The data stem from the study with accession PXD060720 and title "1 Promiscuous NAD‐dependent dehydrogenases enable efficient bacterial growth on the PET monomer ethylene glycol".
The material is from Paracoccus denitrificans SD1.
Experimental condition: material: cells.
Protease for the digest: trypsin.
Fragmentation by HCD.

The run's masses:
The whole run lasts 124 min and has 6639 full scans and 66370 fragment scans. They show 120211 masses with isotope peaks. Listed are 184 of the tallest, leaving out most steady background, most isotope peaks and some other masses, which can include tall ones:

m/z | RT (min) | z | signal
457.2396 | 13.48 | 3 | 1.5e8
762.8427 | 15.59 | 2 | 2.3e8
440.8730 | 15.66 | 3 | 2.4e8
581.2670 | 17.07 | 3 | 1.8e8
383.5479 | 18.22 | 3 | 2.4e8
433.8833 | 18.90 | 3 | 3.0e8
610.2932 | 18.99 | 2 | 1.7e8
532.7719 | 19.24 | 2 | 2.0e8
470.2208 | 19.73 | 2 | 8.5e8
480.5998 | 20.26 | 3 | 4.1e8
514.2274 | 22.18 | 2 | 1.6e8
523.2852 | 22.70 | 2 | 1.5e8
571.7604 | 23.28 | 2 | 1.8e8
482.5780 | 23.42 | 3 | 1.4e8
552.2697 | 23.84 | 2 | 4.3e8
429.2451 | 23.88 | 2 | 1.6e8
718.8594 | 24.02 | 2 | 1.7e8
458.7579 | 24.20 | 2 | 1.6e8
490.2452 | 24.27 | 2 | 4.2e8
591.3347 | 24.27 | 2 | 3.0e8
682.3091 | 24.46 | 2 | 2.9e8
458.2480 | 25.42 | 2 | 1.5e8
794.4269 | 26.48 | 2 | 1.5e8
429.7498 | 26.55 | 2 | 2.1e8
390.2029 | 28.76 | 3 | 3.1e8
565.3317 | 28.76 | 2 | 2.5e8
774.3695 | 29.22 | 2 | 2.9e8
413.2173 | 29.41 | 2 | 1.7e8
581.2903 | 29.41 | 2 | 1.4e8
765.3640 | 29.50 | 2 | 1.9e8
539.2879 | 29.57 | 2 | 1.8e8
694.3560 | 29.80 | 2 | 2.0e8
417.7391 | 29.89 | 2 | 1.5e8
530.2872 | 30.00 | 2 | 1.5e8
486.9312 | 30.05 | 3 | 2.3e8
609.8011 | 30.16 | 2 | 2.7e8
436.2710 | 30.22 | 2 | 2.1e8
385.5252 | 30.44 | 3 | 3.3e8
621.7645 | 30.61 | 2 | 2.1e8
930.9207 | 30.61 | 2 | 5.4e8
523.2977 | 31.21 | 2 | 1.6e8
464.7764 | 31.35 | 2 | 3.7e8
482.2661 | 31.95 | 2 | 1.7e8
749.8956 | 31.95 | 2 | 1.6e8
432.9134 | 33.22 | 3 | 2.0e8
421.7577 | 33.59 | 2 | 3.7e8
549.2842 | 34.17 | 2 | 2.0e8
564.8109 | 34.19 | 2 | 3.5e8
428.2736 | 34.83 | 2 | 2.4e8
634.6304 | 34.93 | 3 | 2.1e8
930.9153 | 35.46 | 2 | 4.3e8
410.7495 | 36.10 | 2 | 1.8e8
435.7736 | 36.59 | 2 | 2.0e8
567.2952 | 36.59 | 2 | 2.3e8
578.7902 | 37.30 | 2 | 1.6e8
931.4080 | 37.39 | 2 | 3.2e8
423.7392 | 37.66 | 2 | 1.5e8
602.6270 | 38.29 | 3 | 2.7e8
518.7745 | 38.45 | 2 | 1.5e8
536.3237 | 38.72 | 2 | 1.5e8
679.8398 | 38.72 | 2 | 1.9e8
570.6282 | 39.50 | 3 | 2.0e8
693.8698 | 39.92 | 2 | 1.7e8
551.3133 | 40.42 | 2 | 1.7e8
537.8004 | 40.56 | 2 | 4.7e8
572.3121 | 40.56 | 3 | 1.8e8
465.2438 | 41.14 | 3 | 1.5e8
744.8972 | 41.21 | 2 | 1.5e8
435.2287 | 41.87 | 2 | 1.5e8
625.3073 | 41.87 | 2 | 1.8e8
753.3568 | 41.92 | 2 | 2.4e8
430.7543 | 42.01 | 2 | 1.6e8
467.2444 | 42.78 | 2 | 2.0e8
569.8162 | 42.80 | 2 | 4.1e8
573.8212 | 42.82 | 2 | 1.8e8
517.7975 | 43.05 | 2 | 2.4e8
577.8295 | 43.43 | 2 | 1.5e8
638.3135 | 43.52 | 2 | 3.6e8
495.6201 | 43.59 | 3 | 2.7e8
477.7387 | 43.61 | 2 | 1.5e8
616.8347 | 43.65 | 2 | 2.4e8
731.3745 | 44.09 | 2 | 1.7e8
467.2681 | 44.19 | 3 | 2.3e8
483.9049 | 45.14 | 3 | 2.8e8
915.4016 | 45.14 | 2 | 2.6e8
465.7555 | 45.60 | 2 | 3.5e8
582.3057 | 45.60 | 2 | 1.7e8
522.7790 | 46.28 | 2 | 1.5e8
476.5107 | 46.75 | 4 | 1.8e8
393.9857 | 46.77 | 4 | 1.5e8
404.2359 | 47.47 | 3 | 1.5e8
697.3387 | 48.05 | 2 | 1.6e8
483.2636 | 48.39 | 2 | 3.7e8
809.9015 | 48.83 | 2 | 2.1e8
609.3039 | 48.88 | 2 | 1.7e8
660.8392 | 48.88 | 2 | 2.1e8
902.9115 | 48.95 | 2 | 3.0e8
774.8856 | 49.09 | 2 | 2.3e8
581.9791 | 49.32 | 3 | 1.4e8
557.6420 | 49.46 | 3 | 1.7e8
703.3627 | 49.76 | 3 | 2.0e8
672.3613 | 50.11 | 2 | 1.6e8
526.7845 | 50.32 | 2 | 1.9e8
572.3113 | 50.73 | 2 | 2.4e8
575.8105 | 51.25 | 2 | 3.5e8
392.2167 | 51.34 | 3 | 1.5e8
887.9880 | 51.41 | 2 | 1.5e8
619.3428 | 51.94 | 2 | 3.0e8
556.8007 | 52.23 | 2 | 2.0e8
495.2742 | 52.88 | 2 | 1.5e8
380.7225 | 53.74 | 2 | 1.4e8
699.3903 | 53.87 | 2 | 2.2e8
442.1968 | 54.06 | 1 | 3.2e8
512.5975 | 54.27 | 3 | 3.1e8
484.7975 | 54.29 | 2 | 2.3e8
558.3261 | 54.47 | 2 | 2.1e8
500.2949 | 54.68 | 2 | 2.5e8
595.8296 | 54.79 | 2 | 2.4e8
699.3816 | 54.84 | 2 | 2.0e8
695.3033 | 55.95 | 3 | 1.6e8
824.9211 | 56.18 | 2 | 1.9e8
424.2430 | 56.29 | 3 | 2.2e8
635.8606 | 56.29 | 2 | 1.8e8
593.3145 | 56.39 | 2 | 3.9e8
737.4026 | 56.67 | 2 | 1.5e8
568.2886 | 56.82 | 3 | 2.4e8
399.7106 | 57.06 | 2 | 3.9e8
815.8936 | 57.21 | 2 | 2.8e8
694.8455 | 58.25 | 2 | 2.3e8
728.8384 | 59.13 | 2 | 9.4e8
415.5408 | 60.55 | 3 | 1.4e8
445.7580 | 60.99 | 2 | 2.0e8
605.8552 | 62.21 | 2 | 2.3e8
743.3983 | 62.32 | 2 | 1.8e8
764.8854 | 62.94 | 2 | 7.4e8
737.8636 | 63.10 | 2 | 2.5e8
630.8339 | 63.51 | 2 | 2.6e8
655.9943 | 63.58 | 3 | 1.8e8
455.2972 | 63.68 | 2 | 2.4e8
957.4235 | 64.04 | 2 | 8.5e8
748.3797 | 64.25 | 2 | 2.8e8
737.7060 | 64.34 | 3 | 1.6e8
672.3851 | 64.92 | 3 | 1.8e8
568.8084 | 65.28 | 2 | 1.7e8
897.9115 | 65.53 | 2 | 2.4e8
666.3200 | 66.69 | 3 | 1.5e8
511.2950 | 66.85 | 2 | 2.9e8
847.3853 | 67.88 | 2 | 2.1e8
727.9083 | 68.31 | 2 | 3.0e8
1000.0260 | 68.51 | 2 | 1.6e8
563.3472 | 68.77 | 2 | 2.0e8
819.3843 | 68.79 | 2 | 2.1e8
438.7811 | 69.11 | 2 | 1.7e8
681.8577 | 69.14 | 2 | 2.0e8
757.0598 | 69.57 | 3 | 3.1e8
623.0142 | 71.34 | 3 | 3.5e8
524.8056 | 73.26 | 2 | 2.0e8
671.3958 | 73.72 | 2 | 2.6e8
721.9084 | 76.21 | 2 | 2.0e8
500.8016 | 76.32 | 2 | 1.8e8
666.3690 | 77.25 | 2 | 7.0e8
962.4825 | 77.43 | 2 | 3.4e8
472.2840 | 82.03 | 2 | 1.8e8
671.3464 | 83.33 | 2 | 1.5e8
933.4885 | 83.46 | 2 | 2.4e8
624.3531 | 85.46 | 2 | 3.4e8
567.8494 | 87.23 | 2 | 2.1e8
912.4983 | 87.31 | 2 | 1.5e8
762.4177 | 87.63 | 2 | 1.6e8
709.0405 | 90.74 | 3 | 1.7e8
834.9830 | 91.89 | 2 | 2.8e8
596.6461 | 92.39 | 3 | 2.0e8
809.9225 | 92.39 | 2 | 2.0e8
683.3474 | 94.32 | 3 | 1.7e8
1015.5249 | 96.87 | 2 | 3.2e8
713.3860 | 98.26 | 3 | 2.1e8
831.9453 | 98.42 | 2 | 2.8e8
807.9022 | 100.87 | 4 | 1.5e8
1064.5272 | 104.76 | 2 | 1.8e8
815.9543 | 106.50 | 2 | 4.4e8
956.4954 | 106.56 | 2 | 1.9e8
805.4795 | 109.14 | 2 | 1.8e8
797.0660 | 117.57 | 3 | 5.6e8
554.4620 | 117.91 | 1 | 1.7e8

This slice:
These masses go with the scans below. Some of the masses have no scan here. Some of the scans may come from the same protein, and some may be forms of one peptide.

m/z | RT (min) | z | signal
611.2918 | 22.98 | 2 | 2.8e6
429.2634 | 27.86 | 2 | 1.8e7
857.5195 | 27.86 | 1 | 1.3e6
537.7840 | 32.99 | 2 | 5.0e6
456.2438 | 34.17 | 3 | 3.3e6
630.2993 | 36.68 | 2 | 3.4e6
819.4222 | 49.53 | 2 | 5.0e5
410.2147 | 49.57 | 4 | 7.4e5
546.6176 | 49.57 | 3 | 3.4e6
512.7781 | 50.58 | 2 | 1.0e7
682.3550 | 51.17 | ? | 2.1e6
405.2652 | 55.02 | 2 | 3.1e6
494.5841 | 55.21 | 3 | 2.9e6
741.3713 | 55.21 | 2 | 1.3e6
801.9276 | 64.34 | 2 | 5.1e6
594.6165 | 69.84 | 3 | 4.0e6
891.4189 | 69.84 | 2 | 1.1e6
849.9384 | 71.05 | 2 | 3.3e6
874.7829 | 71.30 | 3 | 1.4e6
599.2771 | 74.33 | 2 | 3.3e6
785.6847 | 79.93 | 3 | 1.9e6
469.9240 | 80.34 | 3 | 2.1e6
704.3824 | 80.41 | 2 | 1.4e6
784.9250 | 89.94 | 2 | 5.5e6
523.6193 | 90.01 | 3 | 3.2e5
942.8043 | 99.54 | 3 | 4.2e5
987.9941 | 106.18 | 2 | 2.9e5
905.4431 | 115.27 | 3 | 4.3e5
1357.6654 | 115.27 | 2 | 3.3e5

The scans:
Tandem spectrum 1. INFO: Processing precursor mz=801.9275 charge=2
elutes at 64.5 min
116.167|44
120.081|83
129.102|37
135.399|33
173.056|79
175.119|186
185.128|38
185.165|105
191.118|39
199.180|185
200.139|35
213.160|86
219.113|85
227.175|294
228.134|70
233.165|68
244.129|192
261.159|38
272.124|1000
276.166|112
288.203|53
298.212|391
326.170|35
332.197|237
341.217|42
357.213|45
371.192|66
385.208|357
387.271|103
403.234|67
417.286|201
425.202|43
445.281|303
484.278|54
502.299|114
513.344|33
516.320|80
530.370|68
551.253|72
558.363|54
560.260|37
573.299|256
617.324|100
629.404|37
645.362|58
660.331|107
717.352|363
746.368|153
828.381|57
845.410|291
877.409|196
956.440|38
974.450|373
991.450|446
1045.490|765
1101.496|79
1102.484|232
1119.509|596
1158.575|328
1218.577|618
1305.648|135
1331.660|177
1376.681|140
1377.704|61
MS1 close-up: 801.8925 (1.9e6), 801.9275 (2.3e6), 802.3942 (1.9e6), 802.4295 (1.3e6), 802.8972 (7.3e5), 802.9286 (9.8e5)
Peak assignments: y1 +R = 175.119 | y2 +T = 276.166 | y5 +PAE = 573.299 | y6 +S = 660.331 | y7 +G = 717.352 | y8 +Q = 845.410 | y9 +E = 974.450 | y10 +A = 1045.490 | y11 +I = 1158.575 | y12 +F = 1305.648 | y13 +A = 1376.681 | b2 +LL = 227.175 | b3 +A = 298.212 | b4 +F = 445.281 | b5 +I = 558.363 | b6 +A = 629.404 | y8-NH3 = 828.381 | y9-H2O = 956.440 | a2 = 199.180 | a4 = 417.286 | a5 = 530.370 | int(LA) = 185.128 | int(AF-CO) = 191.118 | int(AF) = 219.113 | int(FI-CO) = 233.165 | int(FI) = 261.159 | int(LAF) = 332.197 | int(AFIA) = 403.234 | imm(F) = 120.081
Leading candidate: LLAFIAEQGSPAETR
How sure: 99%
Another precursor seems to contribute: DGVIVQNMEDDVIR (2+, m/z 801.89): b2 = 173.056 | b3 = 272.124 | y2 = 288.203 | b4 = 385.208 | y3 = 387.271 | b5 = 484.278 | y4 = 502.299 | y5 = 617.324 | y6 = 746.368 | y7 = 877.409 | y8 = 991.450 | y9 = 1119.509 | y10 = 1218.577 | y11 = 1331.660

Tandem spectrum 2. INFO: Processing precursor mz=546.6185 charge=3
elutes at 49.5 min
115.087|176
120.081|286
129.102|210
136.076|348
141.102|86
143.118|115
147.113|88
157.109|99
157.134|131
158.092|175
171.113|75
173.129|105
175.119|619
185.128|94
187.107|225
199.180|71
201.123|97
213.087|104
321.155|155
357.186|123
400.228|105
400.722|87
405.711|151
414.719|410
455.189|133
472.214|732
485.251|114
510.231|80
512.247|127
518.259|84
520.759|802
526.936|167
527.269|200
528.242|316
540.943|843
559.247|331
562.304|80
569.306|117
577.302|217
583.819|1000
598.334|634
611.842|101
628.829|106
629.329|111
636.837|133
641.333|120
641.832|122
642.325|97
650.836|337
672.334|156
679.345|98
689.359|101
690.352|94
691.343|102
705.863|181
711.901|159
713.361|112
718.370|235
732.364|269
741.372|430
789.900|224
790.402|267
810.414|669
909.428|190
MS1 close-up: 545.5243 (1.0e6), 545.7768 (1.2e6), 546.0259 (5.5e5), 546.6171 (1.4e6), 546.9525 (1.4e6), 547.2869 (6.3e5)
Peak assignments: y1 +R = 175.119 | y3 +FY = 485.251 | y4 +L = 598.334 | y5 +D = 713.361 | y6 +P = 810.414 | y6++ = 405.711 | y9++ +SLR = 583.819 | y10++ +D = 641.333 | y12++ +AE = 741.372 | b3 +RAE = 357.186 | b4 +D = 472.214 | b5 +S = 559.247 | b6 +L = 672.334 | b7++ +R = 414.719 | b9++ +PD = 520.759 | b10++ +L = 577.302 | b11++ +F = 650.836 | b12++ +Y = 732.364 | y1-H2O = 157.109 | y1-NH3 = 158.092 | y2-NH3 = 321.155 | b4-NH3 = 455.189 | b9-NH3++ = 512.247 | b11-H2O++ = 641.832 | b11-NH3++ = 642.325 | p-NH3+++ = 540.943 | int(SL-CO) = 173.129 | int(SL) = 201.123 | int(PD) = 213.087 | imm(F) = 120.081 | imm(Y) = 136.076
Leading candidate: RAEDSLRPDLFYR
How sure: 99%

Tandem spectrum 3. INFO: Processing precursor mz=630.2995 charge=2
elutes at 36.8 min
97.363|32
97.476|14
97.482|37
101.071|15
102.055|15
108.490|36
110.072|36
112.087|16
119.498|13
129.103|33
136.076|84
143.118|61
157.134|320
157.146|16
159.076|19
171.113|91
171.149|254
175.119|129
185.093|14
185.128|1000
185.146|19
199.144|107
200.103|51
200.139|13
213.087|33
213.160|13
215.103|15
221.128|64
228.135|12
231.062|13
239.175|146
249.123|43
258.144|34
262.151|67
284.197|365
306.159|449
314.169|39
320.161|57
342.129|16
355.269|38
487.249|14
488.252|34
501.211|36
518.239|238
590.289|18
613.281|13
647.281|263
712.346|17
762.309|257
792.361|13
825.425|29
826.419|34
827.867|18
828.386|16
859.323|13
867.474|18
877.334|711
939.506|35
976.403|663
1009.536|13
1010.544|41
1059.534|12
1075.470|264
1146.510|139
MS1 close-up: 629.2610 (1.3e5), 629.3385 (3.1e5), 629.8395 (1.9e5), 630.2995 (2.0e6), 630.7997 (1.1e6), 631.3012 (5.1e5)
Peak assignments: y1 +R = 175.119 | y2 +M = 306.159 | y4 +PD = 518.239 | y5 +E = 647.281 | y6 +D = 762.309 | y7 +D = 877.334 | y8 +V = 976.403 | y9 +V = 1075.470 | y10 +A = 1146.510 | b2 +IA = 185.128 | b3 +V = 284.197 | y4-NH3 = 501.211 | y7-H2O = 859.323 | a2 = 157.134 | int(AV-CO) = 143.118 | int(AV) = 171.113 | int(VV-CO) = 171.149 | int(PD-CO) = 185.093 | int(VV) = 199.144 | int(PD) = 213.087 | int(VD) = 215.103 | int(DD) = 231.062 | int(VVD) = 314.169 | int(DEP) = 342.129 | imm(E) = 102.055 | imm(R-NH3) = 112.087
Leading candidate: IAVVDDEPDMR
How sure: 99%

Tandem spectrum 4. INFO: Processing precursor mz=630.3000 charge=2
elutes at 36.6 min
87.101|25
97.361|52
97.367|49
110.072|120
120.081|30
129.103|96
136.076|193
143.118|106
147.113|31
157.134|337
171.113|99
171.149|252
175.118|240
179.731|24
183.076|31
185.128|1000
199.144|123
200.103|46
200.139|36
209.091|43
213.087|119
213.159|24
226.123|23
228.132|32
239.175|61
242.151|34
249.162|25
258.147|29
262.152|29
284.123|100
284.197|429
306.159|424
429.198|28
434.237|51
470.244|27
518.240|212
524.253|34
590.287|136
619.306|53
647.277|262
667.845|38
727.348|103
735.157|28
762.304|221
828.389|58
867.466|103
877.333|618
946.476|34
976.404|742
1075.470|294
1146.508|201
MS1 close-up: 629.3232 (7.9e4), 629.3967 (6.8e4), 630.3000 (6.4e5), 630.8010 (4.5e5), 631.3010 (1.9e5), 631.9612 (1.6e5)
Same precursor as scan 3 and at about the same time. Recurring here: scan 3's y2, y4, y5, y6, y7, y8, y9 and y10.
Peak assignments: y1 +R = 175.118 | y2 +M = 306.159 | y4 +PD = 518.240 | y5 +E = 647.277 | y6 +D = 762.304 | y7 +D = 877.333 | y8 +V = 976.404 | y9 +V = 1075.470 | y10 +A = 1146.508 | b2 +IA = 185.128 | b3 +V = 284.197 | a2 = 157.134 | int(AV-CO) = 143.118 | int(AV) = 171.113 | int(VV-CO) = 171.149 | int(VV) = 199.144 | int(PD) = 213.087 | int(VVDD) = 429.198
Leading candidate: IAVVDDEPDMR
How sure: 99%

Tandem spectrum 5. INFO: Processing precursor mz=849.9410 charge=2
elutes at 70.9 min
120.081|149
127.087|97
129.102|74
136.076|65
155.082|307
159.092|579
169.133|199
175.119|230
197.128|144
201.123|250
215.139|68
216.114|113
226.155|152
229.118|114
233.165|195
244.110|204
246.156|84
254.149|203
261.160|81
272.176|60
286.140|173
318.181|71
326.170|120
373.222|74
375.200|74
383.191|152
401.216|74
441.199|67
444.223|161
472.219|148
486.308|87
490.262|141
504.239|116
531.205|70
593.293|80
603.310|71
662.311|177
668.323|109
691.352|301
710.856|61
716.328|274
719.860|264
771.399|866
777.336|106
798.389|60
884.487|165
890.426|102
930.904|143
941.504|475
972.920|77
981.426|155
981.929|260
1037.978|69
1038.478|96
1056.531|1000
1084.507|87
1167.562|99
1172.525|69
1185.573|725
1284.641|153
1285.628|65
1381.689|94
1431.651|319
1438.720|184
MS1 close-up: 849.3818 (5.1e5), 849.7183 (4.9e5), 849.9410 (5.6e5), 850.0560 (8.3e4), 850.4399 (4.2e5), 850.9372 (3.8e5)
Peak assignments: y1 +R = 175.119 | y2 +A = 246.156 | y3 +E = 375.200 | y4 +E = 504.239 | y5 +V = 603.310 | y7 +PA = 771.399 | y8 +L = 884.487 | y9 +G = 941.504 | y10 +N(deam) = 1056.531 | y11 +E = 1185.573 | y11++ = 593.293 | y12 +V = 1284.641 | y13 +P = 1381.689 | y13++ = 691.352 | y14 +G = 1438.720 | y14++ = 719.860 | b2 +LF = 261.160 | b3 +G = 318.181 | y11-H2O = 1167.562 | y14-H2O++ = 710.856 | a2 = 233.165 | int(GP-CO) = 127.087 | int(GP) = 155.082 | int(PV-CO) = 169.133 | int(PV) = 197.128 | int(VE-CO) = 201.123 | int(VE) = 229.118 | int(GPV) = 254.149 | int(N(deam)GL) = 286.140 | int(PVE) = 326.170 | int(GPVE) = 383.191 | int(FGPV) = 401.216 | int(PVEN(deam)) = 441.199 | imm(F) = 120.081
Leading candidate: LFGPVEN(deam)GLPAVEEAR
How sure: 99%

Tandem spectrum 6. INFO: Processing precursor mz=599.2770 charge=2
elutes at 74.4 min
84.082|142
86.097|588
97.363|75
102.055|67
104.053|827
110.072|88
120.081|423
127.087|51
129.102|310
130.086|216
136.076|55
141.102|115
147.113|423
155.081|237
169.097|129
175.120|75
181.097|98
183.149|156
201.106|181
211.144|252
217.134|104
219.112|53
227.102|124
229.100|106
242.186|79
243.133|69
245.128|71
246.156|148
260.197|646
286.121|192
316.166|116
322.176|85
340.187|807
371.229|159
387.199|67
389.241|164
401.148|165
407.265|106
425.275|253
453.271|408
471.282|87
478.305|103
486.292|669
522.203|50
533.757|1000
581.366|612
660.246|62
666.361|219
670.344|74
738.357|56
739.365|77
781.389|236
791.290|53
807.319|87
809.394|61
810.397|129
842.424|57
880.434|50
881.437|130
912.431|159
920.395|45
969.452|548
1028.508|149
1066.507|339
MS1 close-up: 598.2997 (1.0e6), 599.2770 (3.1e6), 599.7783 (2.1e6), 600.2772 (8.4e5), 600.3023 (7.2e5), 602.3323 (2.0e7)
Peak assignments: y1 +K = 147.113 | y2 +L = 260.197 | y3 +F = 407.265 | y4 +A = 478.305 | y6 +GM = 666.361 | y7 +D = 781.389 | y8 +M = 912.431 | y9 +G = 969.452 | y10 +P = 1066.507 | y10++ = 533.757 | b2 +MP = 229.100 | b3 +G = 286.121 | b8 = 791.290 | y1-H2O = 129.102 | y1-NH3 = 130.086 | y2-H2O = 242.186 | a2 = 201.106 | int(PG-CO) = 127.087 | int(PG) = 155.081 | int(AF) = 219.112 | int(PGMD) = 401.148 | imm(K-NH3) = 84.082 | imm(L/I) = 86.097 | imm(M) = 104.053 | imm(F) = 120.081
Leading candidate: MPGMDGMAFLK
How sure: 99%

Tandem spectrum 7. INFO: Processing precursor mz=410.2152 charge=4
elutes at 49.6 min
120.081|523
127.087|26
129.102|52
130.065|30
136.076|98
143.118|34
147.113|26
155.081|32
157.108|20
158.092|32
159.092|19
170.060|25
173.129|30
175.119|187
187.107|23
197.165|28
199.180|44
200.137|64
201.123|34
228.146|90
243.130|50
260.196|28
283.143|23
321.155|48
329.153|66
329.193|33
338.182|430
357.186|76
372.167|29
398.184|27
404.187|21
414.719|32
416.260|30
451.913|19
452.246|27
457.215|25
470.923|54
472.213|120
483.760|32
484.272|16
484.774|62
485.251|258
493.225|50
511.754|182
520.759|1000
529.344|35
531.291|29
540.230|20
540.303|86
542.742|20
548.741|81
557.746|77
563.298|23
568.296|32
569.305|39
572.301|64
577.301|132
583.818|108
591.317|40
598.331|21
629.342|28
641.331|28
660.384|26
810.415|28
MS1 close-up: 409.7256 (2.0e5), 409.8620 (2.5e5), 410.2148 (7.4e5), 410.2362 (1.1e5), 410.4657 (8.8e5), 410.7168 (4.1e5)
Same neutral mass as scan 2, in a different charge state and at about the same time. Recurring here: that scan's b9++, b10++, y1, y3, y4, y6, y9++ and y10++.
Peak assignments: y1 +R = 175.119 | y2 +Y = 338.182 | y3 +F = 485.251 | y3++ = 243.130 | y4 +L = 598.331 | y6 +PD = 810.415 | y7++ +R = 483.760 | y8++ +L = 540.303 | y9++ +S = 583.818 | y10++ +D = 641.331 | b2 +RA = 228.146 | b3 +E = 357.186 | b4 +D = 472.213 | b7++ +SLR = 414.719 | b9++ +PD = 520.759 | b10++ +L = 577.301 | y1-H2O = 157.108 | y1-NH3 = 158.092 | y2-NH3 = 321.155 | y8-H2O++ = 531.291 | b9-H2O++ = 511.754 | b10-H2O++ = 568.296 | a3 = 329.193 | int(SL-CO) = 173.129 | int(SL) = 201.123 | imm(F) = 120.081 | imm(Y) = 136.076
Leading candidate: RAEDSLRPDLFYR
How sure: 99%

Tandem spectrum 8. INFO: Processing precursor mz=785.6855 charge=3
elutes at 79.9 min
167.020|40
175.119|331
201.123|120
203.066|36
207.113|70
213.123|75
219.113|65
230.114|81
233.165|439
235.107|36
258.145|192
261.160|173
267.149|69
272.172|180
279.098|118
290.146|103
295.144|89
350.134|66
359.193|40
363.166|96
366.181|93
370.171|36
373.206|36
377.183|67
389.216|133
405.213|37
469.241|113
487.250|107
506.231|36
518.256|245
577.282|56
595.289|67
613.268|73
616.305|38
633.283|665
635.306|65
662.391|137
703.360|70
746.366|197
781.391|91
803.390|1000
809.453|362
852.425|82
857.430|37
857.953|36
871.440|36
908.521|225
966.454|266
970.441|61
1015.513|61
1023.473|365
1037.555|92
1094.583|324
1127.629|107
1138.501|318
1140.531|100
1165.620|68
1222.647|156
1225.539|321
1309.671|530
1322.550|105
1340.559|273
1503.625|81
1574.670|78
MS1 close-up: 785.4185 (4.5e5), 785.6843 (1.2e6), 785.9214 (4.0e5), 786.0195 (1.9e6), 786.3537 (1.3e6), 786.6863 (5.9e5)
Peak assignments: nothing assigned
Leading candidate: no peptide assigned

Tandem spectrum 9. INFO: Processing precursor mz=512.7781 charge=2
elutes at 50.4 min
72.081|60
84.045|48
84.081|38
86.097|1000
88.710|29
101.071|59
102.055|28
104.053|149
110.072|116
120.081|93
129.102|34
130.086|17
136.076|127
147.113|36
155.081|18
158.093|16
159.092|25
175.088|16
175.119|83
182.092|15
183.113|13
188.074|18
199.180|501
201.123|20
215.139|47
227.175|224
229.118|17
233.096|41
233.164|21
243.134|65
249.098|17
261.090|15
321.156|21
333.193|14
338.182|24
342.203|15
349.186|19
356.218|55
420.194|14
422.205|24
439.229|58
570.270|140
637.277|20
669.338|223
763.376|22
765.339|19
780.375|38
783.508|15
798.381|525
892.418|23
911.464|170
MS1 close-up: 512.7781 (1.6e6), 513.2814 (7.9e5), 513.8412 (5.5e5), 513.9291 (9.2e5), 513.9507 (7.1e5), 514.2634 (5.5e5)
Peak assignments: nothing assigned
Leading candidate: unassigned

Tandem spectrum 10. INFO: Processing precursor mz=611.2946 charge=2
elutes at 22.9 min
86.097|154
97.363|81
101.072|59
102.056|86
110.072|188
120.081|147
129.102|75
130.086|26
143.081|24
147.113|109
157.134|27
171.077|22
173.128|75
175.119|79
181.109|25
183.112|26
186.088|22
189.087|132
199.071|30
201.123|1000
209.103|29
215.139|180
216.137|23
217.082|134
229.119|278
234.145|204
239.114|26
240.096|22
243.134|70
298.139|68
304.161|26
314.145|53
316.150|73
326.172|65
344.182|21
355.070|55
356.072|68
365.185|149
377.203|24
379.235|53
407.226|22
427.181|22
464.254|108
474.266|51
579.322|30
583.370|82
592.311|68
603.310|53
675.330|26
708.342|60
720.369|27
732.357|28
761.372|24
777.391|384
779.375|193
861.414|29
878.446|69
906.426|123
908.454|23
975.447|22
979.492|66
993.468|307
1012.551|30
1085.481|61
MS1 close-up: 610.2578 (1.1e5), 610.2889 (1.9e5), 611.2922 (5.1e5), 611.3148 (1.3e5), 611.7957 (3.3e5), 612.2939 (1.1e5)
Peak assignments: y1 +K = 147.113 | y2 +S = 234.145 | y3 +M = 365.185 | y4 +V = 464.254 | y5 +Q = 592.311 | y6 +Q = 720.369 | y7 +G = 777.391 | y8 +E = 906.426 | y9 +S = 993.468 | b2 +DL = 229.119 | b3 +S = 316.150 | y1-H2O = 129.102 | y1-NH3 = 130.086 | y2-H2O = 216.137 | y9-H2O = 975.447 | b3-H2O = 298.139 | b4-H2O = 427.181 | a2 = 201.123 | int(GQ) = 186.088 | int(SE-CO) = 189.087 | int(SE-H2O) = 199.071 | int(SE) = 217.082 | int(GQQ) = 314.145 | imm(L/I) = 86.097 | imm(Q) = 101.072 | imm(E) = 102.056
Leading candidate: DLSEGQQVMSK
How sure: 99%
Another precursor seems to contribute: ELTVATTETEK (2+, m/z 611.31): b2 = 243.134 | b3 = 344.182 | y3 = 377.203 | y6 = 708.342 | y7 = 779.375 | y8 = 878.446 | y9 = 979.492

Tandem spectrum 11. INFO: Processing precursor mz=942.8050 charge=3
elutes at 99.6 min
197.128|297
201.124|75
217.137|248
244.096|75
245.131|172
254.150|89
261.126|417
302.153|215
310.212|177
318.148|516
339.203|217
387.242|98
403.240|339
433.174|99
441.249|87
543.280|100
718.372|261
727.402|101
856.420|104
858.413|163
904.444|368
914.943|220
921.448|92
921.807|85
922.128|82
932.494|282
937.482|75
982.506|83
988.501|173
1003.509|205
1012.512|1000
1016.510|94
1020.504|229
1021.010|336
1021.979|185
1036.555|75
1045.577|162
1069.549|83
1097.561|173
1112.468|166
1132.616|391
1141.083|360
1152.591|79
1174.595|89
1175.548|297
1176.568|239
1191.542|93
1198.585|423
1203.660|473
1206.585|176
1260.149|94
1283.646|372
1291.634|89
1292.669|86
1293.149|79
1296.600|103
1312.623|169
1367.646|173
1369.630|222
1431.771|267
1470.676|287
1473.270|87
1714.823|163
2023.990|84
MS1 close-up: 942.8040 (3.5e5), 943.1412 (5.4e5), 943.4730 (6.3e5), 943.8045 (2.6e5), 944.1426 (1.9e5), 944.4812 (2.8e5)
Peak assignments: y8 = 904.444 | y9 +V = 1003.509 | y11 +GD = 1175.548 | y12 +H = 1312.623 | y13 +G = 1369.630 | y14 +T = 1470.676 | y16 +MI = 1714.823 | y19 +PVI = 2023.990 | y19++ = 1012.512 | y21++ +GL = 1097.561 | y22++ +S = 1141.083 | y23++ +D = 1198.585 | y25++ +GI = 1283.646 | b2 +LM(ox) = 261.126 | b3 +G = 318.148 | b2-CH4SO = 197.128 | b3-CH4SO = 254.150 | int(MAV) = 302.153 | int(LPV) = 310.212 | int(M(ox)GID) = 433.174 | int(PVIM) = 441.249
Leading candidate: LM(ox)GIDSGLPVIMITGHGDVPMAVEAMR
How sure: 99%

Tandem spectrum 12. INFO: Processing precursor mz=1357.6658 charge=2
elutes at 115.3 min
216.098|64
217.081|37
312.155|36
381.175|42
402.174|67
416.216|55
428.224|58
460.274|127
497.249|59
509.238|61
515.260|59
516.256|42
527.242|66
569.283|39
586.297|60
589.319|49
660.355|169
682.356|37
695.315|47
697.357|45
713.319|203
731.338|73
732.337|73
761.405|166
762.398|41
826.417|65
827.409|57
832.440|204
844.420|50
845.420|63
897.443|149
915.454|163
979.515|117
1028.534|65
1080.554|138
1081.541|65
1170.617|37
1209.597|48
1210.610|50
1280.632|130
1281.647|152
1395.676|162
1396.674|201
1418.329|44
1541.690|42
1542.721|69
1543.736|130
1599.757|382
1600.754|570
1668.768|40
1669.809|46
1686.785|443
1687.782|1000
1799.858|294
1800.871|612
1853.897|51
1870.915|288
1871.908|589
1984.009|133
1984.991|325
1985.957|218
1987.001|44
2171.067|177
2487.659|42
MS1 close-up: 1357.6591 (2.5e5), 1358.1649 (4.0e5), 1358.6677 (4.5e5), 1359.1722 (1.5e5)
Peak assignments: y4 = 460.274 | y5 +E = 589.319 | y6 +A = 660.355 | y7 +T = 761.405 | y8 +A = 832.440 | y9 +F = 979.515 | y10 +T = 1080.554 | y11 +E = 1209.597 | y12 +A = 1280.632 | y13 +D = 1395.676 | y14 +F = 1542.721 | y15 +G = 1599.757 | y16 +S = 1686.785 | y17 +L = 1799.858 | y18 +A = 1870.915 | y19 +L = 1984.009 | b2 +ES = 217.081 | b6 = 731.338 | b7 +L = 844.420 | b8 +A = 915.454 | b9 +L = 1028.534 | y16-H2O = 1668.768 | y18-NH3 = 1853.897 | b3-H2O = 312.155 | b5-H2O = 527.242 | b6-H2O = 713.319 | b7-H2O = 826.417 | b8-H2O = 897.443 | int(SQ) = 216.098 | int(SQW) = 402.174 | int(SISQ) = 416.216 | int(ISQW) = 515.260 | y11 13C = 1210.610 | y12 13C = 1281.647 | y13 13C = 1396.674 | y15 13C = 1600.754 | y17 13C = 1800.871 | y18 13C = 1871.908
Leading candidate: ESISQWLALSGFDAETFATAEEALK
How sure: 99%

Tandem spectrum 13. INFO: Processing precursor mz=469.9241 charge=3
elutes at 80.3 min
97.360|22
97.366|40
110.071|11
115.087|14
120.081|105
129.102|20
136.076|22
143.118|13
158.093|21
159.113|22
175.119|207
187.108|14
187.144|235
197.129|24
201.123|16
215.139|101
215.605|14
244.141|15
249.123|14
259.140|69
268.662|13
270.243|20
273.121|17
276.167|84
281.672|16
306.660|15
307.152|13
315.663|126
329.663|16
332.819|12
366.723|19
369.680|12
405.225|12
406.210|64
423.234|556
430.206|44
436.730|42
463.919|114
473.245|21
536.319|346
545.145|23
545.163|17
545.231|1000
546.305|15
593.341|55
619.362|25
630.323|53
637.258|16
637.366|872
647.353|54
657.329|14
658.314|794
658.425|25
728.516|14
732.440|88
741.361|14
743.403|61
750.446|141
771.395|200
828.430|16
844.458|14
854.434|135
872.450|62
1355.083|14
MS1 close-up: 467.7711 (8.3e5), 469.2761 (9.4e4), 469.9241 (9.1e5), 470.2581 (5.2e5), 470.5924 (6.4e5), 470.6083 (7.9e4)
Peak assignments: y1 +R = 175.119 | y2 +T = 276.167 | y3 +F = 423.234 | y4 +L = 536.319 | y4++ = 268.662 | y5 +T = 637.366 | y6 +L = 750.446 | b2 +SR = 244.141 | b4 +GE = 430.206 | b4++ = 215.605 | b5 +D = 545.231 | b5++ = 273.121 | b6 +I = 658.314 | b6++ = 329.663 | b7 +L = 771.395 | b8 +T = 872.450 | b8++ = 436.730 | y1-NH3 = 158.093 | y2-NH3 = 259.140 | y3-H2O = 405.225 | y3-NH3 = 406.210 | y5-H2O = 619.362 | y6-H2O = 732.440 | y6-H2O++ = 366.723 | b8-H2O = 854.434 | a6 = 630.323 | a7 = 743.403 | p-H2O+++ = 463.919 | int(LT-CO) = 187.144 | int(LT-H2O) = 197.129 | int(LT) = 215.139 | int(FT) = 249.123 | imm(F) = 120.081
Leading candidate: SRGEDILTLFTR
How sure: 99%

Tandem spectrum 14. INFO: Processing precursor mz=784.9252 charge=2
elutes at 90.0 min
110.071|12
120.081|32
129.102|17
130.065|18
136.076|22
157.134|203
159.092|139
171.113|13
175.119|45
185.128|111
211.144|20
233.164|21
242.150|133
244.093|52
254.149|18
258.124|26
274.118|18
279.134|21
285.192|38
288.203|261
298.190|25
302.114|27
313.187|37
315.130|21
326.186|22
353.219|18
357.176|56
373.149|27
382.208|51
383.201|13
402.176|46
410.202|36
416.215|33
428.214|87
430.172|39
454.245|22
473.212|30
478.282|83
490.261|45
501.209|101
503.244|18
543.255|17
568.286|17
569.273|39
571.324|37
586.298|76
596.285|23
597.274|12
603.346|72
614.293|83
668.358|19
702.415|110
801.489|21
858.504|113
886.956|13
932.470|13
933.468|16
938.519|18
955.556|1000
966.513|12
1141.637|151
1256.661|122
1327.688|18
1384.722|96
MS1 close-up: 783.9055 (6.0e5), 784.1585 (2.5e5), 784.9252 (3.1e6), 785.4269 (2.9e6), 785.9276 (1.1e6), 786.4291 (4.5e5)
Peak assignments: y1 +R = 175.119 | y2 +I = 288.203 | y4 +SD = 490.261 | y5 +I = 603.346 | y6 +V = 702.415 | y7 +V = 801.489 | y8 +G = 858.504 | y9 +P = 955.556 | y9++ = 478.282 | y10 +W = 1141.637 | y10++ = 571.324 | y11 +D = 1256.661 | y13 +GA = 1384.722 | b2 +AI = 185.128 | b3 +G = 242.150 | b4 +A = 313.187 | b5 +D = 428.214 | b6 +W = 614.293 | b10 = 966.513 | b5-H2O = 410.202 | b6-H2O = 596.285 | a2 = 157.134 | a4 = 285.192 | a6 = 586.298 | int(IG) = 171.113 | int(GAD) = 244.093 | int(PGV) = 254.149 | int(DW-CO) = 274.118 | int(DW) = 302.114 | int(PGVV) = 353.219 | int(IGAD) = 357.176 | int(ADW) = 373.149 | int(GADW) = 430.172 | imm(W) = 159.092
Leading candidate: AIGADWPGVVISDIR
How sure: 99%

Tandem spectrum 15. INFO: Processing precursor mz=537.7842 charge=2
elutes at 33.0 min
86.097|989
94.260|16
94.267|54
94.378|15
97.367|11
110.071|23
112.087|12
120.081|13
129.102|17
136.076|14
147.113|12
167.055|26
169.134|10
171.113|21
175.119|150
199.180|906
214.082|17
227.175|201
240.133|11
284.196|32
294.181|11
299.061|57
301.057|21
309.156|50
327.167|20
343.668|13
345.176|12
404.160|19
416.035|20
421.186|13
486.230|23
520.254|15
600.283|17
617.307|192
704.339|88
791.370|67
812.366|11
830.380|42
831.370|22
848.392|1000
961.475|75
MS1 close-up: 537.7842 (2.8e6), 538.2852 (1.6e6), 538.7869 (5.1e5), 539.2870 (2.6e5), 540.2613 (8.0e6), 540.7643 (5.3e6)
Peak assignments: y1 +R = 175.119 | y3 +MD = 421.186 | y4 +V = 520.254 | y5 +P = 617.307 | y5++ = 309.156 | y6 +S = 704.339 | y7 +S = 791.370 | y8 +G = 848.392 | y9 +I = 961.475 | b2 +LI = 227.175 | b3 +G = 284.196 | y3-NH3 = 404.160 | y5-NH3 = 600.283 | y6-H2O++ = 343.668 | y8-H2O = 830.380 | y8-NH3 = 831.370 | a2 = 199.180 | int(IG) = 171.113 | int(IGSS) = 345.176 | imm(L/I) = 86.097 | imm(R-NH3) = 112.087
Leading candidate: LIGSSPVMDR
How sure: 99%

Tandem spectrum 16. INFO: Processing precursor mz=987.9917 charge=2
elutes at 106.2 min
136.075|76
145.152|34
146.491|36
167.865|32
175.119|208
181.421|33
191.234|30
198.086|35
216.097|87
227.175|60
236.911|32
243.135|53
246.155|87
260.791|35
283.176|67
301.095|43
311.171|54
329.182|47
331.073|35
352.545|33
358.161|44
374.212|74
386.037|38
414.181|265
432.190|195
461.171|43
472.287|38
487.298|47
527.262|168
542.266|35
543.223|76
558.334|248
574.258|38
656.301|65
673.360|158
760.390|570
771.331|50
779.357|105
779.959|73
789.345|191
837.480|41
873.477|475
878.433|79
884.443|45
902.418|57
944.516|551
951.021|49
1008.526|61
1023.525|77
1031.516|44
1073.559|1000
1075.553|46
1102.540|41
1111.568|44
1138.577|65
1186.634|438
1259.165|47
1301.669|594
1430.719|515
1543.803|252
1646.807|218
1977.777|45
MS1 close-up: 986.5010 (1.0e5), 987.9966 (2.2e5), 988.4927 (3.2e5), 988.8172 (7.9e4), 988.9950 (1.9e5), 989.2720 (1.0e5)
Peak assignments: y1 +R = 175.119 | y2 +A = 246.155 | y3 +Q = 374.212 | y4 +L = 487.298 | y5 +A = 558.334 | y6 +D = 673.360 | y7 +S = 760.390 | y8 +L = 873.477 | y9 +A = 944.516 | y10 +E = 1073.559 | y11 +I = 1186.634 | y12 +D = 1301.669 | y13 +E = 1430.719 | y14 +L = 1543.803 | y15 +C = 1646.807 | b3 +GGT = 216.097 | b4 +L = 329.182 | b5 +C = 432.190 | b8 +LED = 789.345 | b9 +I = 902.418 | b3-H2O = 198.086 | b4-H2O = 311.171 | b5-H2O = 414.181 | b6-H2O = 527.262 | b7-H2O = 656.301 | b8-H2O = 771.331 | int(LE) = 243.135 | int(LED) = 358.161 | int(CLED) = 461.171
Leading candidate: GGTLCLEDIEALSDALQAR
How sure: 90%

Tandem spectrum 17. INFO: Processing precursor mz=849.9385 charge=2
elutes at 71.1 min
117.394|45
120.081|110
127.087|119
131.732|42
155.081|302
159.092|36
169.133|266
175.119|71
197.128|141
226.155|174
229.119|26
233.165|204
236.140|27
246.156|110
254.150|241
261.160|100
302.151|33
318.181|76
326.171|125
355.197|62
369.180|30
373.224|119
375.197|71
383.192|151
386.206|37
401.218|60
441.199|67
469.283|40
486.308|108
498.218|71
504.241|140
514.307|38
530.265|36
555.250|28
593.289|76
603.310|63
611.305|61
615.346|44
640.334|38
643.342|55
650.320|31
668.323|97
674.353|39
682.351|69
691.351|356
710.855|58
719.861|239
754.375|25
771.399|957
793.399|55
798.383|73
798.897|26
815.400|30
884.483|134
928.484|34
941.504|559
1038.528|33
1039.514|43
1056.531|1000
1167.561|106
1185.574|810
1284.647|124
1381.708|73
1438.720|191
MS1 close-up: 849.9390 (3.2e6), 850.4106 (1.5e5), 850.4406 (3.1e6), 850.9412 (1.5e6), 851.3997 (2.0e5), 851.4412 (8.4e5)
Same precursor as scan 5 and at about the same time. The peaks in common include scan 5's y9, y10, y11, y11++, y12, y13++, y14 and y14++.
Peak assignments: y1 +R = 175.119 | y2 +A = 246.156 | y3 +E = 375.197 | y4 +E = 504.241 | y5 +V = 603.310 | y6 +A = 674.353 | y7 +P = 771.399 | y8 +L = 884.483 | y9 +G = 941.504 | y10 +N(deam) = 1056.531 | y11 +E = 1185.574 | y11++ = 593.289 | y12 +V = 1284.647 | y13++ +P = 691.351 | y14 +G = 1438.720 | y14++ = 719.861 | y15++ +F = 793.399 | b2 +LF = 261.160 | b3 +G = 318.181 | b5 +PV = 514.307 | b6 +E = 643.342 | b8 +N(deam)G = 815.400 | b9 +L = 928.484 | y7-NH3 = 754.375 | y10-H2O = 1038.528 | y10-NH3 = 1039.514 | y11-H2O = 1167.561 | y13-H2O++ = 682.351 | y14-H2O++ = 710.855 | a2 = 233.165 | a5 = 486.308 | a6 = 615.346 | int(GP-CO) = 127.087 | int(GP) = 155.081 | int(PV-CO) = 169.133 | int(PV) = 197.128 | int(VE) = 229.119 | int(GPV) = 254.150 | int(FGP) = 302.151 | int(PVE) = 326.171 | int(GPVE) = 383.192 | int(FGPV) = 401.218 | int(PVEN(deam)) = 441.199 | int(PVEN(deam)G) = 498.218 | int(PVEN(deam)GL) = 611.305 | imm(F) = 120.081
Leading candidate: LFGPVEN(deam)GLPAVEEAR
How sure: 99%

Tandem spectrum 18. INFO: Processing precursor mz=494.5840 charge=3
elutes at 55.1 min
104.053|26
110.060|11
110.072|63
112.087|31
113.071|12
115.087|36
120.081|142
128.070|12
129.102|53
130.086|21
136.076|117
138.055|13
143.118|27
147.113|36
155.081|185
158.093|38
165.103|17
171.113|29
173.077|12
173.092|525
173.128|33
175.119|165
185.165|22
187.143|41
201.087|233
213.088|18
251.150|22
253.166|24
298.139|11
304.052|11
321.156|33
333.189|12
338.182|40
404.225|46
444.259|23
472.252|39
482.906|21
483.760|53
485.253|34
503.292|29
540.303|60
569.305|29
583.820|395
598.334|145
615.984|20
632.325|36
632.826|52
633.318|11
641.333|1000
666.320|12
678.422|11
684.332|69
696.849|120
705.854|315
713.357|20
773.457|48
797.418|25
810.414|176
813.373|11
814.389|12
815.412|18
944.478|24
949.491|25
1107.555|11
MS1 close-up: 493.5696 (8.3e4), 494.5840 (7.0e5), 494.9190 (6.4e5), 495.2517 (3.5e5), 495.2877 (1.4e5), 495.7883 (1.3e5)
Relative to scan 7, this peptide measures about 156.10 Da lighter. Shared peaks include scan 7's y2, y3, y4, y6, y7++, y8++, y9++ and y10++. Moved by the same mass: that scan's b3 to 201.087 (b2 here).
Peak assignments: y1 +R = 175.119 | y2 +Y = 338.182 | y3 +F = 485.253 | y4 +L = 598.334 | y5 +D = 713.357 | y6 +P = 810.414 | y7++ +R = 483.760 | y8++ +L = 540.303 | y9++ +S = 583.820 | y10++ +D = 641.333 | y11++ +E = 705.854 | b2 +AE = 201.087 | y1-NH3 = 158.093 | y2-NH3 = 321.156 | y7-NH3 = 949.491 | y10-H2O++ = 632.325 | y10-NH3++ = 632.826 | y11-H2O++ = 696.849 | a2 = 173.092 | int(PD) = 213.088 | int(DSLR) = 472.252 | imm(R-NH3) = 112.087 | imm(F) = 120.081 | imm(Y) = 136.076
Leading candidate: AEDSLRPDLFYR
How sure: 99%

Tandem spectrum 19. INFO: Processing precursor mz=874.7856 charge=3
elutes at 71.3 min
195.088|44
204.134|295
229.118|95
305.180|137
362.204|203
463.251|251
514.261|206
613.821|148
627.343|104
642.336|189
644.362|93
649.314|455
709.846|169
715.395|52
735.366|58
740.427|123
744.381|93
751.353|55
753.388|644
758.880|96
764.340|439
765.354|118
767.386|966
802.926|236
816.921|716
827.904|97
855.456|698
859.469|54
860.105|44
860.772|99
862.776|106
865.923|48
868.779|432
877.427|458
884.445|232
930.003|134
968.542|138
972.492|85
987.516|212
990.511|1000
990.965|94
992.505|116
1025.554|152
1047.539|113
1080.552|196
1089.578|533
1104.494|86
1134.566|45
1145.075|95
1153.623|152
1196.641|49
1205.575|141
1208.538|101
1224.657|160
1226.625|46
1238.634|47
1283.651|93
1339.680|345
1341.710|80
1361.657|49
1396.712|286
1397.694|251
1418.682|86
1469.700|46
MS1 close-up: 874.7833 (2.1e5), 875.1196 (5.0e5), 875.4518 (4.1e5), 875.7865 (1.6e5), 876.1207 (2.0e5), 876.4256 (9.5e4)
Peak assignments: y2 +GK = 204.134 | y3 +T = 305.180 | y4 +G = 362.204 | y5 +T = 463.251 | y7 +GE = 649.314 | y8 +D = 764.340 | y9 +I = 877.427 | y10 +L = 990.511 | y11 +V = 1089.578 | y12 +H = 1226.625 | y12++ = 613.821 | y13 +G = 1283.651 | y13++ = 642.336 | y15++ +AD = 735.366 | y17++ +GQ = 827.904 | y18++ +L = 884.445 | b4 = 514.261 | b5 +I = 627.343 | b6 +L = 740.427 | b7 +D = 855.456 | b8 +L = 968.542 | b9 +G = 1025.554 | b10 +Q = 1153.623 | b11 +A = 1224.657 | b12 +D = 1339.680 | b13 +G = 1396.712 | b14++ +H = 767.386 | b15++ +V = 816.921 | b17++ +LI = 930.003 | b18++ +D = 987.516 | b20++ +GE = 1080.552 | y10-H2O = 972.492 | b14-NH3++ = 758.880 | p-H2O+++ = 868.779 | int(GH) = 195.088 | int(DI) = 229.118
Leading candidate: LREDILDLGQADGHVLIDGETGTGK
How sure: 99%

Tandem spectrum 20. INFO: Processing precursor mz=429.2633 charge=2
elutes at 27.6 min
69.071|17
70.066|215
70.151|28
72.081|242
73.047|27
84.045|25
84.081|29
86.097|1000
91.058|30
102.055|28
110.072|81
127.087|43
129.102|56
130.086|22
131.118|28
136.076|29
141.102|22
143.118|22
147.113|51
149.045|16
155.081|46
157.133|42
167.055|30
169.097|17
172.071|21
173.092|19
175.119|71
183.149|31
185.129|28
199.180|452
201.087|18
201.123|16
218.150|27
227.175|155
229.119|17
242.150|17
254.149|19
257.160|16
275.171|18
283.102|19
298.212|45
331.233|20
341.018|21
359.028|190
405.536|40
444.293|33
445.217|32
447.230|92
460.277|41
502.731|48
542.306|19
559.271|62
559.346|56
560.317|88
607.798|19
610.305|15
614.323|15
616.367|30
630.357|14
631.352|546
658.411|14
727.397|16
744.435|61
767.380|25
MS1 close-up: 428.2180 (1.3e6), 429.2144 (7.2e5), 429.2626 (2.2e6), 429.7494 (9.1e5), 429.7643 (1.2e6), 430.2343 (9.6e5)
Peak assignments: y1 +R = 175.119 | y4 +SNA = 447.230 | y5 +I = 560.317 | y6 +A = 631.352 | y7 +I = 744.435 | b2 +II = 227.175 | b3 +A = 298.212 | y5-H2O = 542.306 | y6-NH3 = 614.323 | a2 = 199.180 | int(IA-CO) = 157.133 | int(IA) = 185.129 | int(IS) = 201.123 | imm(L/I) = 86.097
Leading candidate: IIAISNAR
How sure: 99%
Another precursor seems to contribute: EAVVEIAK (2+, m/z 429.75): y1 = 147.113 | b2 = 201.087 | y2 = 218.150 | y3 = 331.233 | y4 = 460.277 | y5 = 559.346 | y6 = 658.411

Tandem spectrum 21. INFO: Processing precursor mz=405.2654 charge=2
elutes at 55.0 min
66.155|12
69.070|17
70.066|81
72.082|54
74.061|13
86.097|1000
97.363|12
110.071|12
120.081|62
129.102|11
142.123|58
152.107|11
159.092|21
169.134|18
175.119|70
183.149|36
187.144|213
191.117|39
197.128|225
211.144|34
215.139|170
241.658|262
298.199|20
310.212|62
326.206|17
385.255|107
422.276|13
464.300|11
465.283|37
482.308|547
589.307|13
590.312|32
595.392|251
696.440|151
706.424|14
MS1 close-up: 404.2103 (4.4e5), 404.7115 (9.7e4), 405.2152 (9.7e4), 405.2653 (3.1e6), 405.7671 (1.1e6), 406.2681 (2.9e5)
Peak assignments: y1 +R = 175.119 | y3 +PL = 385.255 | y4 +P = 482.308 | y4++ = 241.658 | y5 +L = 595.392 | y5++ = 298.199 | y6 +T = 696.440 | b2 +IT = 215.139 | y4-H2O = 464.300 | y4-NH3 = 465.283 | b2-H2O = 197.128 | b3-H2O = 310.212 | a2 = 187.144 | int(LP-CO) = 183.149 | int(LP) = 211.144 | imm(P) = 70.066 | imm(T) = 74.061 | imm(L/I) = 86.097
Leading candidate: ITLPPLR
How sure: 99%

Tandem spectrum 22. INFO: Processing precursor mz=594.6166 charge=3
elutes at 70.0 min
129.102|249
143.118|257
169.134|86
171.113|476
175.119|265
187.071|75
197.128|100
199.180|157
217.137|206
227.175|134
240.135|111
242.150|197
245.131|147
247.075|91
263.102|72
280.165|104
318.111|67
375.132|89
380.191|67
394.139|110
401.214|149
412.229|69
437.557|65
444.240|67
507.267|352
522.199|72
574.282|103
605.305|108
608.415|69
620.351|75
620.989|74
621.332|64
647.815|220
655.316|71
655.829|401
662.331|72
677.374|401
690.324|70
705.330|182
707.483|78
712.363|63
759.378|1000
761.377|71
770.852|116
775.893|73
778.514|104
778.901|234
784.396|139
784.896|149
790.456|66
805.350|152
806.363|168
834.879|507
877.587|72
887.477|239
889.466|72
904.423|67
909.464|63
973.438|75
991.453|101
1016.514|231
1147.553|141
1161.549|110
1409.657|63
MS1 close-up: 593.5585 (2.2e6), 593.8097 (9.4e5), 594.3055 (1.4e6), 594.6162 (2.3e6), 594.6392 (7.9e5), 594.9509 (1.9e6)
Peak assignments: y1 +R = 175.119 | y3 +PE = 401.214 | y5 +FN = 662.331 | y6 +P = 759.378 | y6++ = 380.191 | y7 +K = 887.477 | y7++ = 444.240 | y8 +E = 1016.514 | y9 +M = 1147.553 | y9++ = 574.282 | y10++ +F = 647.815 | y11 +D = 1409.657 | y11++ = 705.330 | y12++ +M = 770.852 | y13++ +A = 806.363 | y14++ +G = 834.879 | b2 +IG = 171.113 | b3 +A = 242.150 | a2 = 143.118 | int(MD) = 247.075 | int(DF) = 263.102 | int(AMD) = 318.111 | int(GAMD) = 375.132
Leading candidate: IGAMDFMEKPFNPER
How sure: 99%

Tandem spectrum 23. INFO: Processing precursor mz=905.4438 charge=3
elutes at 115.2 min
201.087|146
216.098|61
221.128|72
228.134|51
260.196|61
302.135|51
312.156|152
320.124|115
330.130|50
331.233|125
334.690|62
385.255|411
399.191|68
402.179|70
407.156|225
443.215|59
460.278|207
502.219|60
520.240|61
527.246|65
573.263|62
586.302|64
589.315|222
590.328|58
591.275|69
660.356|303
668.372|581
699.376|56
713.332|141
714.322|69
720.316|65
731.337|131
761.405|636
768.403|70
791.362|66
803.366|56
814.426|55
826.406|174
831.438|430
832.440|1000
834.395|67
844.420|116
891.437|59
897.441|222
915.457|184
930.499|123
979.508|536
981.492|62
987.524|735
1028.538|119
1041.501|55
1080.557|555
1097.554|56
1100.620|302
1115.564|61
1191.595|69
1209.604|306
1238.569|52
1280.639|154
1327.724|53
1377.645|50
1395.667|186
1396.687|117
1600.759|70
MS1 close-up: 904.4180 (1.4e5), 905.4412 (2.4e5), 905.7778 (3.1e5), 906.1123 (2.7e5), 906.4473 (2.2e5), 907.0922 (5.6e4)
Same neutral mass as scan 12, in a different charge state and at about the same time. The peaks in common include scan 12's y6, y7, y8, y9, y10, y11, y12 and y13.
Peak assignments: y2 +LK = 260.196 | y3 +A = 331.233 | y4 +E = 460.278 | y5 +E = 589.315 | y6 +A = 660.356 | y7 +T = 761.405 | y8 +A = 832.440 | y9 +F = 979.508 | y10 +T = 1080.557 | y11 +E = 1209.604 | y12 +A = 1280.639 | y13 +D = 1395.667 | b6 = 731.337 | b7 +L = 844.420 | b8 +A = 915.457 | b9 +L = 1028.538 | b10 +S = 1115.564 | y8-H2O = 814.426 | y11-H2O = 1191.595 | y13-H2O = 1377.645 | y17-H2O++ = 891.437 | b3-H2O = 312.156 | b4-H2O = 399.191 | b5-H2O = 527.246 | b6-H2O = 713.332 | b7-H2O = 826.406 | b8-H2O = 897.441 | b10-H2O = 1097.554 | int(AE) = 201.087 | int(SQ) = 216.098 | int(AET) = 302.135 | int(GFD) = 320.124 | int(AEE) = 330.130 | int(SQW) = 402.179 | int(SGFD) = 407.156 | int(EEAL) = 443.215
Leading candidate: ESISQWLALSGFDAETFATAEEALK
How sure: 99%

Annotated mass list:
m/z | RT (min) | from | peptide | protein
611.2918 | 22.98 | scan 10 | DLSEGQQVMSK | Two component, sigma54 specific, transcriptional regulator, Fis family (A1B6A4)
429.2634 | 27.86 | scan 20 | IIAISNAR | Two component, sigma54 specific, transcriptional regulator, Fis family (A1B6A4)
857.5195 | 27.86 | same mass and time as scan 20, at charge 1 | IIAISNAR | Two component, sigma54 specific, transcriptional regulator, Fis family (A1B6A4)
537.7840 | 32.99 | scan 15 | LIGSSPVMDR | Two component, sigma54 specific, transcriptional regulator, Fis family (A1B6A4)
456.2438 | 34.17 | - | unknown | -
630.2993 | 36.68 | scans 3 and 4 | IAVVDDEPDMR | Two component, sigma54 specific, transcriptional regulator, Fis family (A1B6A4)
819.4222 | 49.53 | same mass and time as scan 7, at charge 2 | RAEDSLRPDLFYR | Two component, sigma54 specific, transcriptional regulator, Fis family (A1B6A4)
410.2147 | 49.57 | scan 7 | RAEDSLRPDLFYR | Two component, sigma54 specific, transcriptional regulator, Fis family (A1B6A4)
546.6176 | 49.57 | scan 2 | RAEDSLRPDLFYR | Two component, sigma54 specific, transcriptional regulator, Fis family (A1B6A4)
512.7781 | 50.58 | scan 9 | unknown | -
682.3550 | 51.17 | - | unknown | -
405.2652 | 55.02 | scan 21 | ITLPPLR | Two component, sigma54 specific, transcriptional regulator, Fis family (A1B6A4)
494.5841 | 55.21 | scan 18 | AEDSLRPDLFYR | Two component, sigma54 specific, transcriptional regulator, Fis family (A1B6A4)
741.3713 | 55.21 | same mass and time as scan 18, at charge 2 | AEDSLRPDLFYR | Two component, sigma54 specific, transcriptional regulator, Fis family (A1B6A4)
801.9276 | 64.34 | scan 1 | LLAFIAEQGSPAETR | Two component, sigma54 specific, transcriptional regulator, Fis family (A1B6A4)
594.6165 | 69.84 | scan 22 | IGAMDFMEKPFNPER | Two component, sigma54 specific, transcriptional regulator, Fis family (A1B6A4)
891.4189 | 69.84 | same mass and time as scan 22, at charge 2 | IGAMDFMEKPFNPER | Two component, sigma54 specific, transcriptional regulator, Fis family (A1B6A4)
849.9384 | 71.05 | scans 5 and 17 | LFGPVEN(deam)GLPAVEEAR | Two component, sigma54 specific, transcriptional regulator, Fis family (A1B6A4)
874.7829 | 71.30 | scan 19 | LREDILDLGQADGHVLIDGETGTGK | Two component, sigma54 specific, transcriptional regulator, Fis family (A1B6A4)
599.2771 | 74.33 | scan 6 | MPGMDGMAFLK | Two component, sigma54 specific, transcriptional regulator, Fis family (A1B6A4)
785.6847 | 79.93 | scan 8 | unknown | -
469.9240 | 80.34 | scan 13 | SRGEDILTLFTR | Two component, sigma54 specific, transcriptional regulator, Fis family (A1B6A4)
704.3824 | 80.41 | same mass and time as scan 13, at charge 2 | SRGEDILTLFTR | Two component, sigma54 specific, transcriptional regulator, Fis family (A1B6A4)
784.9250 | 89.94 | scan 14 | AIGADWPGVVISDIR | Two component, sigma54 specific, transcriptional regulator, Fis family (A1B6A4)
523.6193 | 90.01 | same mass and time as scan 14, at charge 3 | AIGADWPGVVISDIR | Two component, sigma54 specific, transcriptional regulator, Fis family (A1B6A4)
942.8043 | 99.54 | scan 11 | LM(ox)GIDSGLPVIMITGHGDVPMAVEAMR | Two component, sigma54 specific, transcriptional regulator, Fis family (A1B6A4)
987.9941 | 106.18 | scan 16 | GGTLCLEDIEALSDALQAR | Two component, sigma54 specific, transcriptional regulator, Fis family (A1B6A4)
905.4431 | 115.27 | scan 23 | ESISQWLALSGFDAETFATAEEALK | Two component, sigma54 specific, transcriptional regulator, Fis family (A1B6A4)
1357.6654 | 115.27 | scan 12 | ESISQWLALSGFDAETFATAEEALK | Two component, sigma54 specific, transcriptional regulator, Fis family (A1B6A4)

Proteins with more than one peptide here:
- Scans 1, 2, 3, 4, 5, 6, 7, 10, 11, 12, 13, 14, 15, 16, 17, 18, 19, 20, 21, 22 and 23: 17 peptides of Two component, sigma54 specific, transcriptional regulator, Fis family (Pden_2964, A1B6A4). These scans cover residues 7-68, 70-111, 135-180, 215-272, 277-289 and 295-313 of its 441 residues.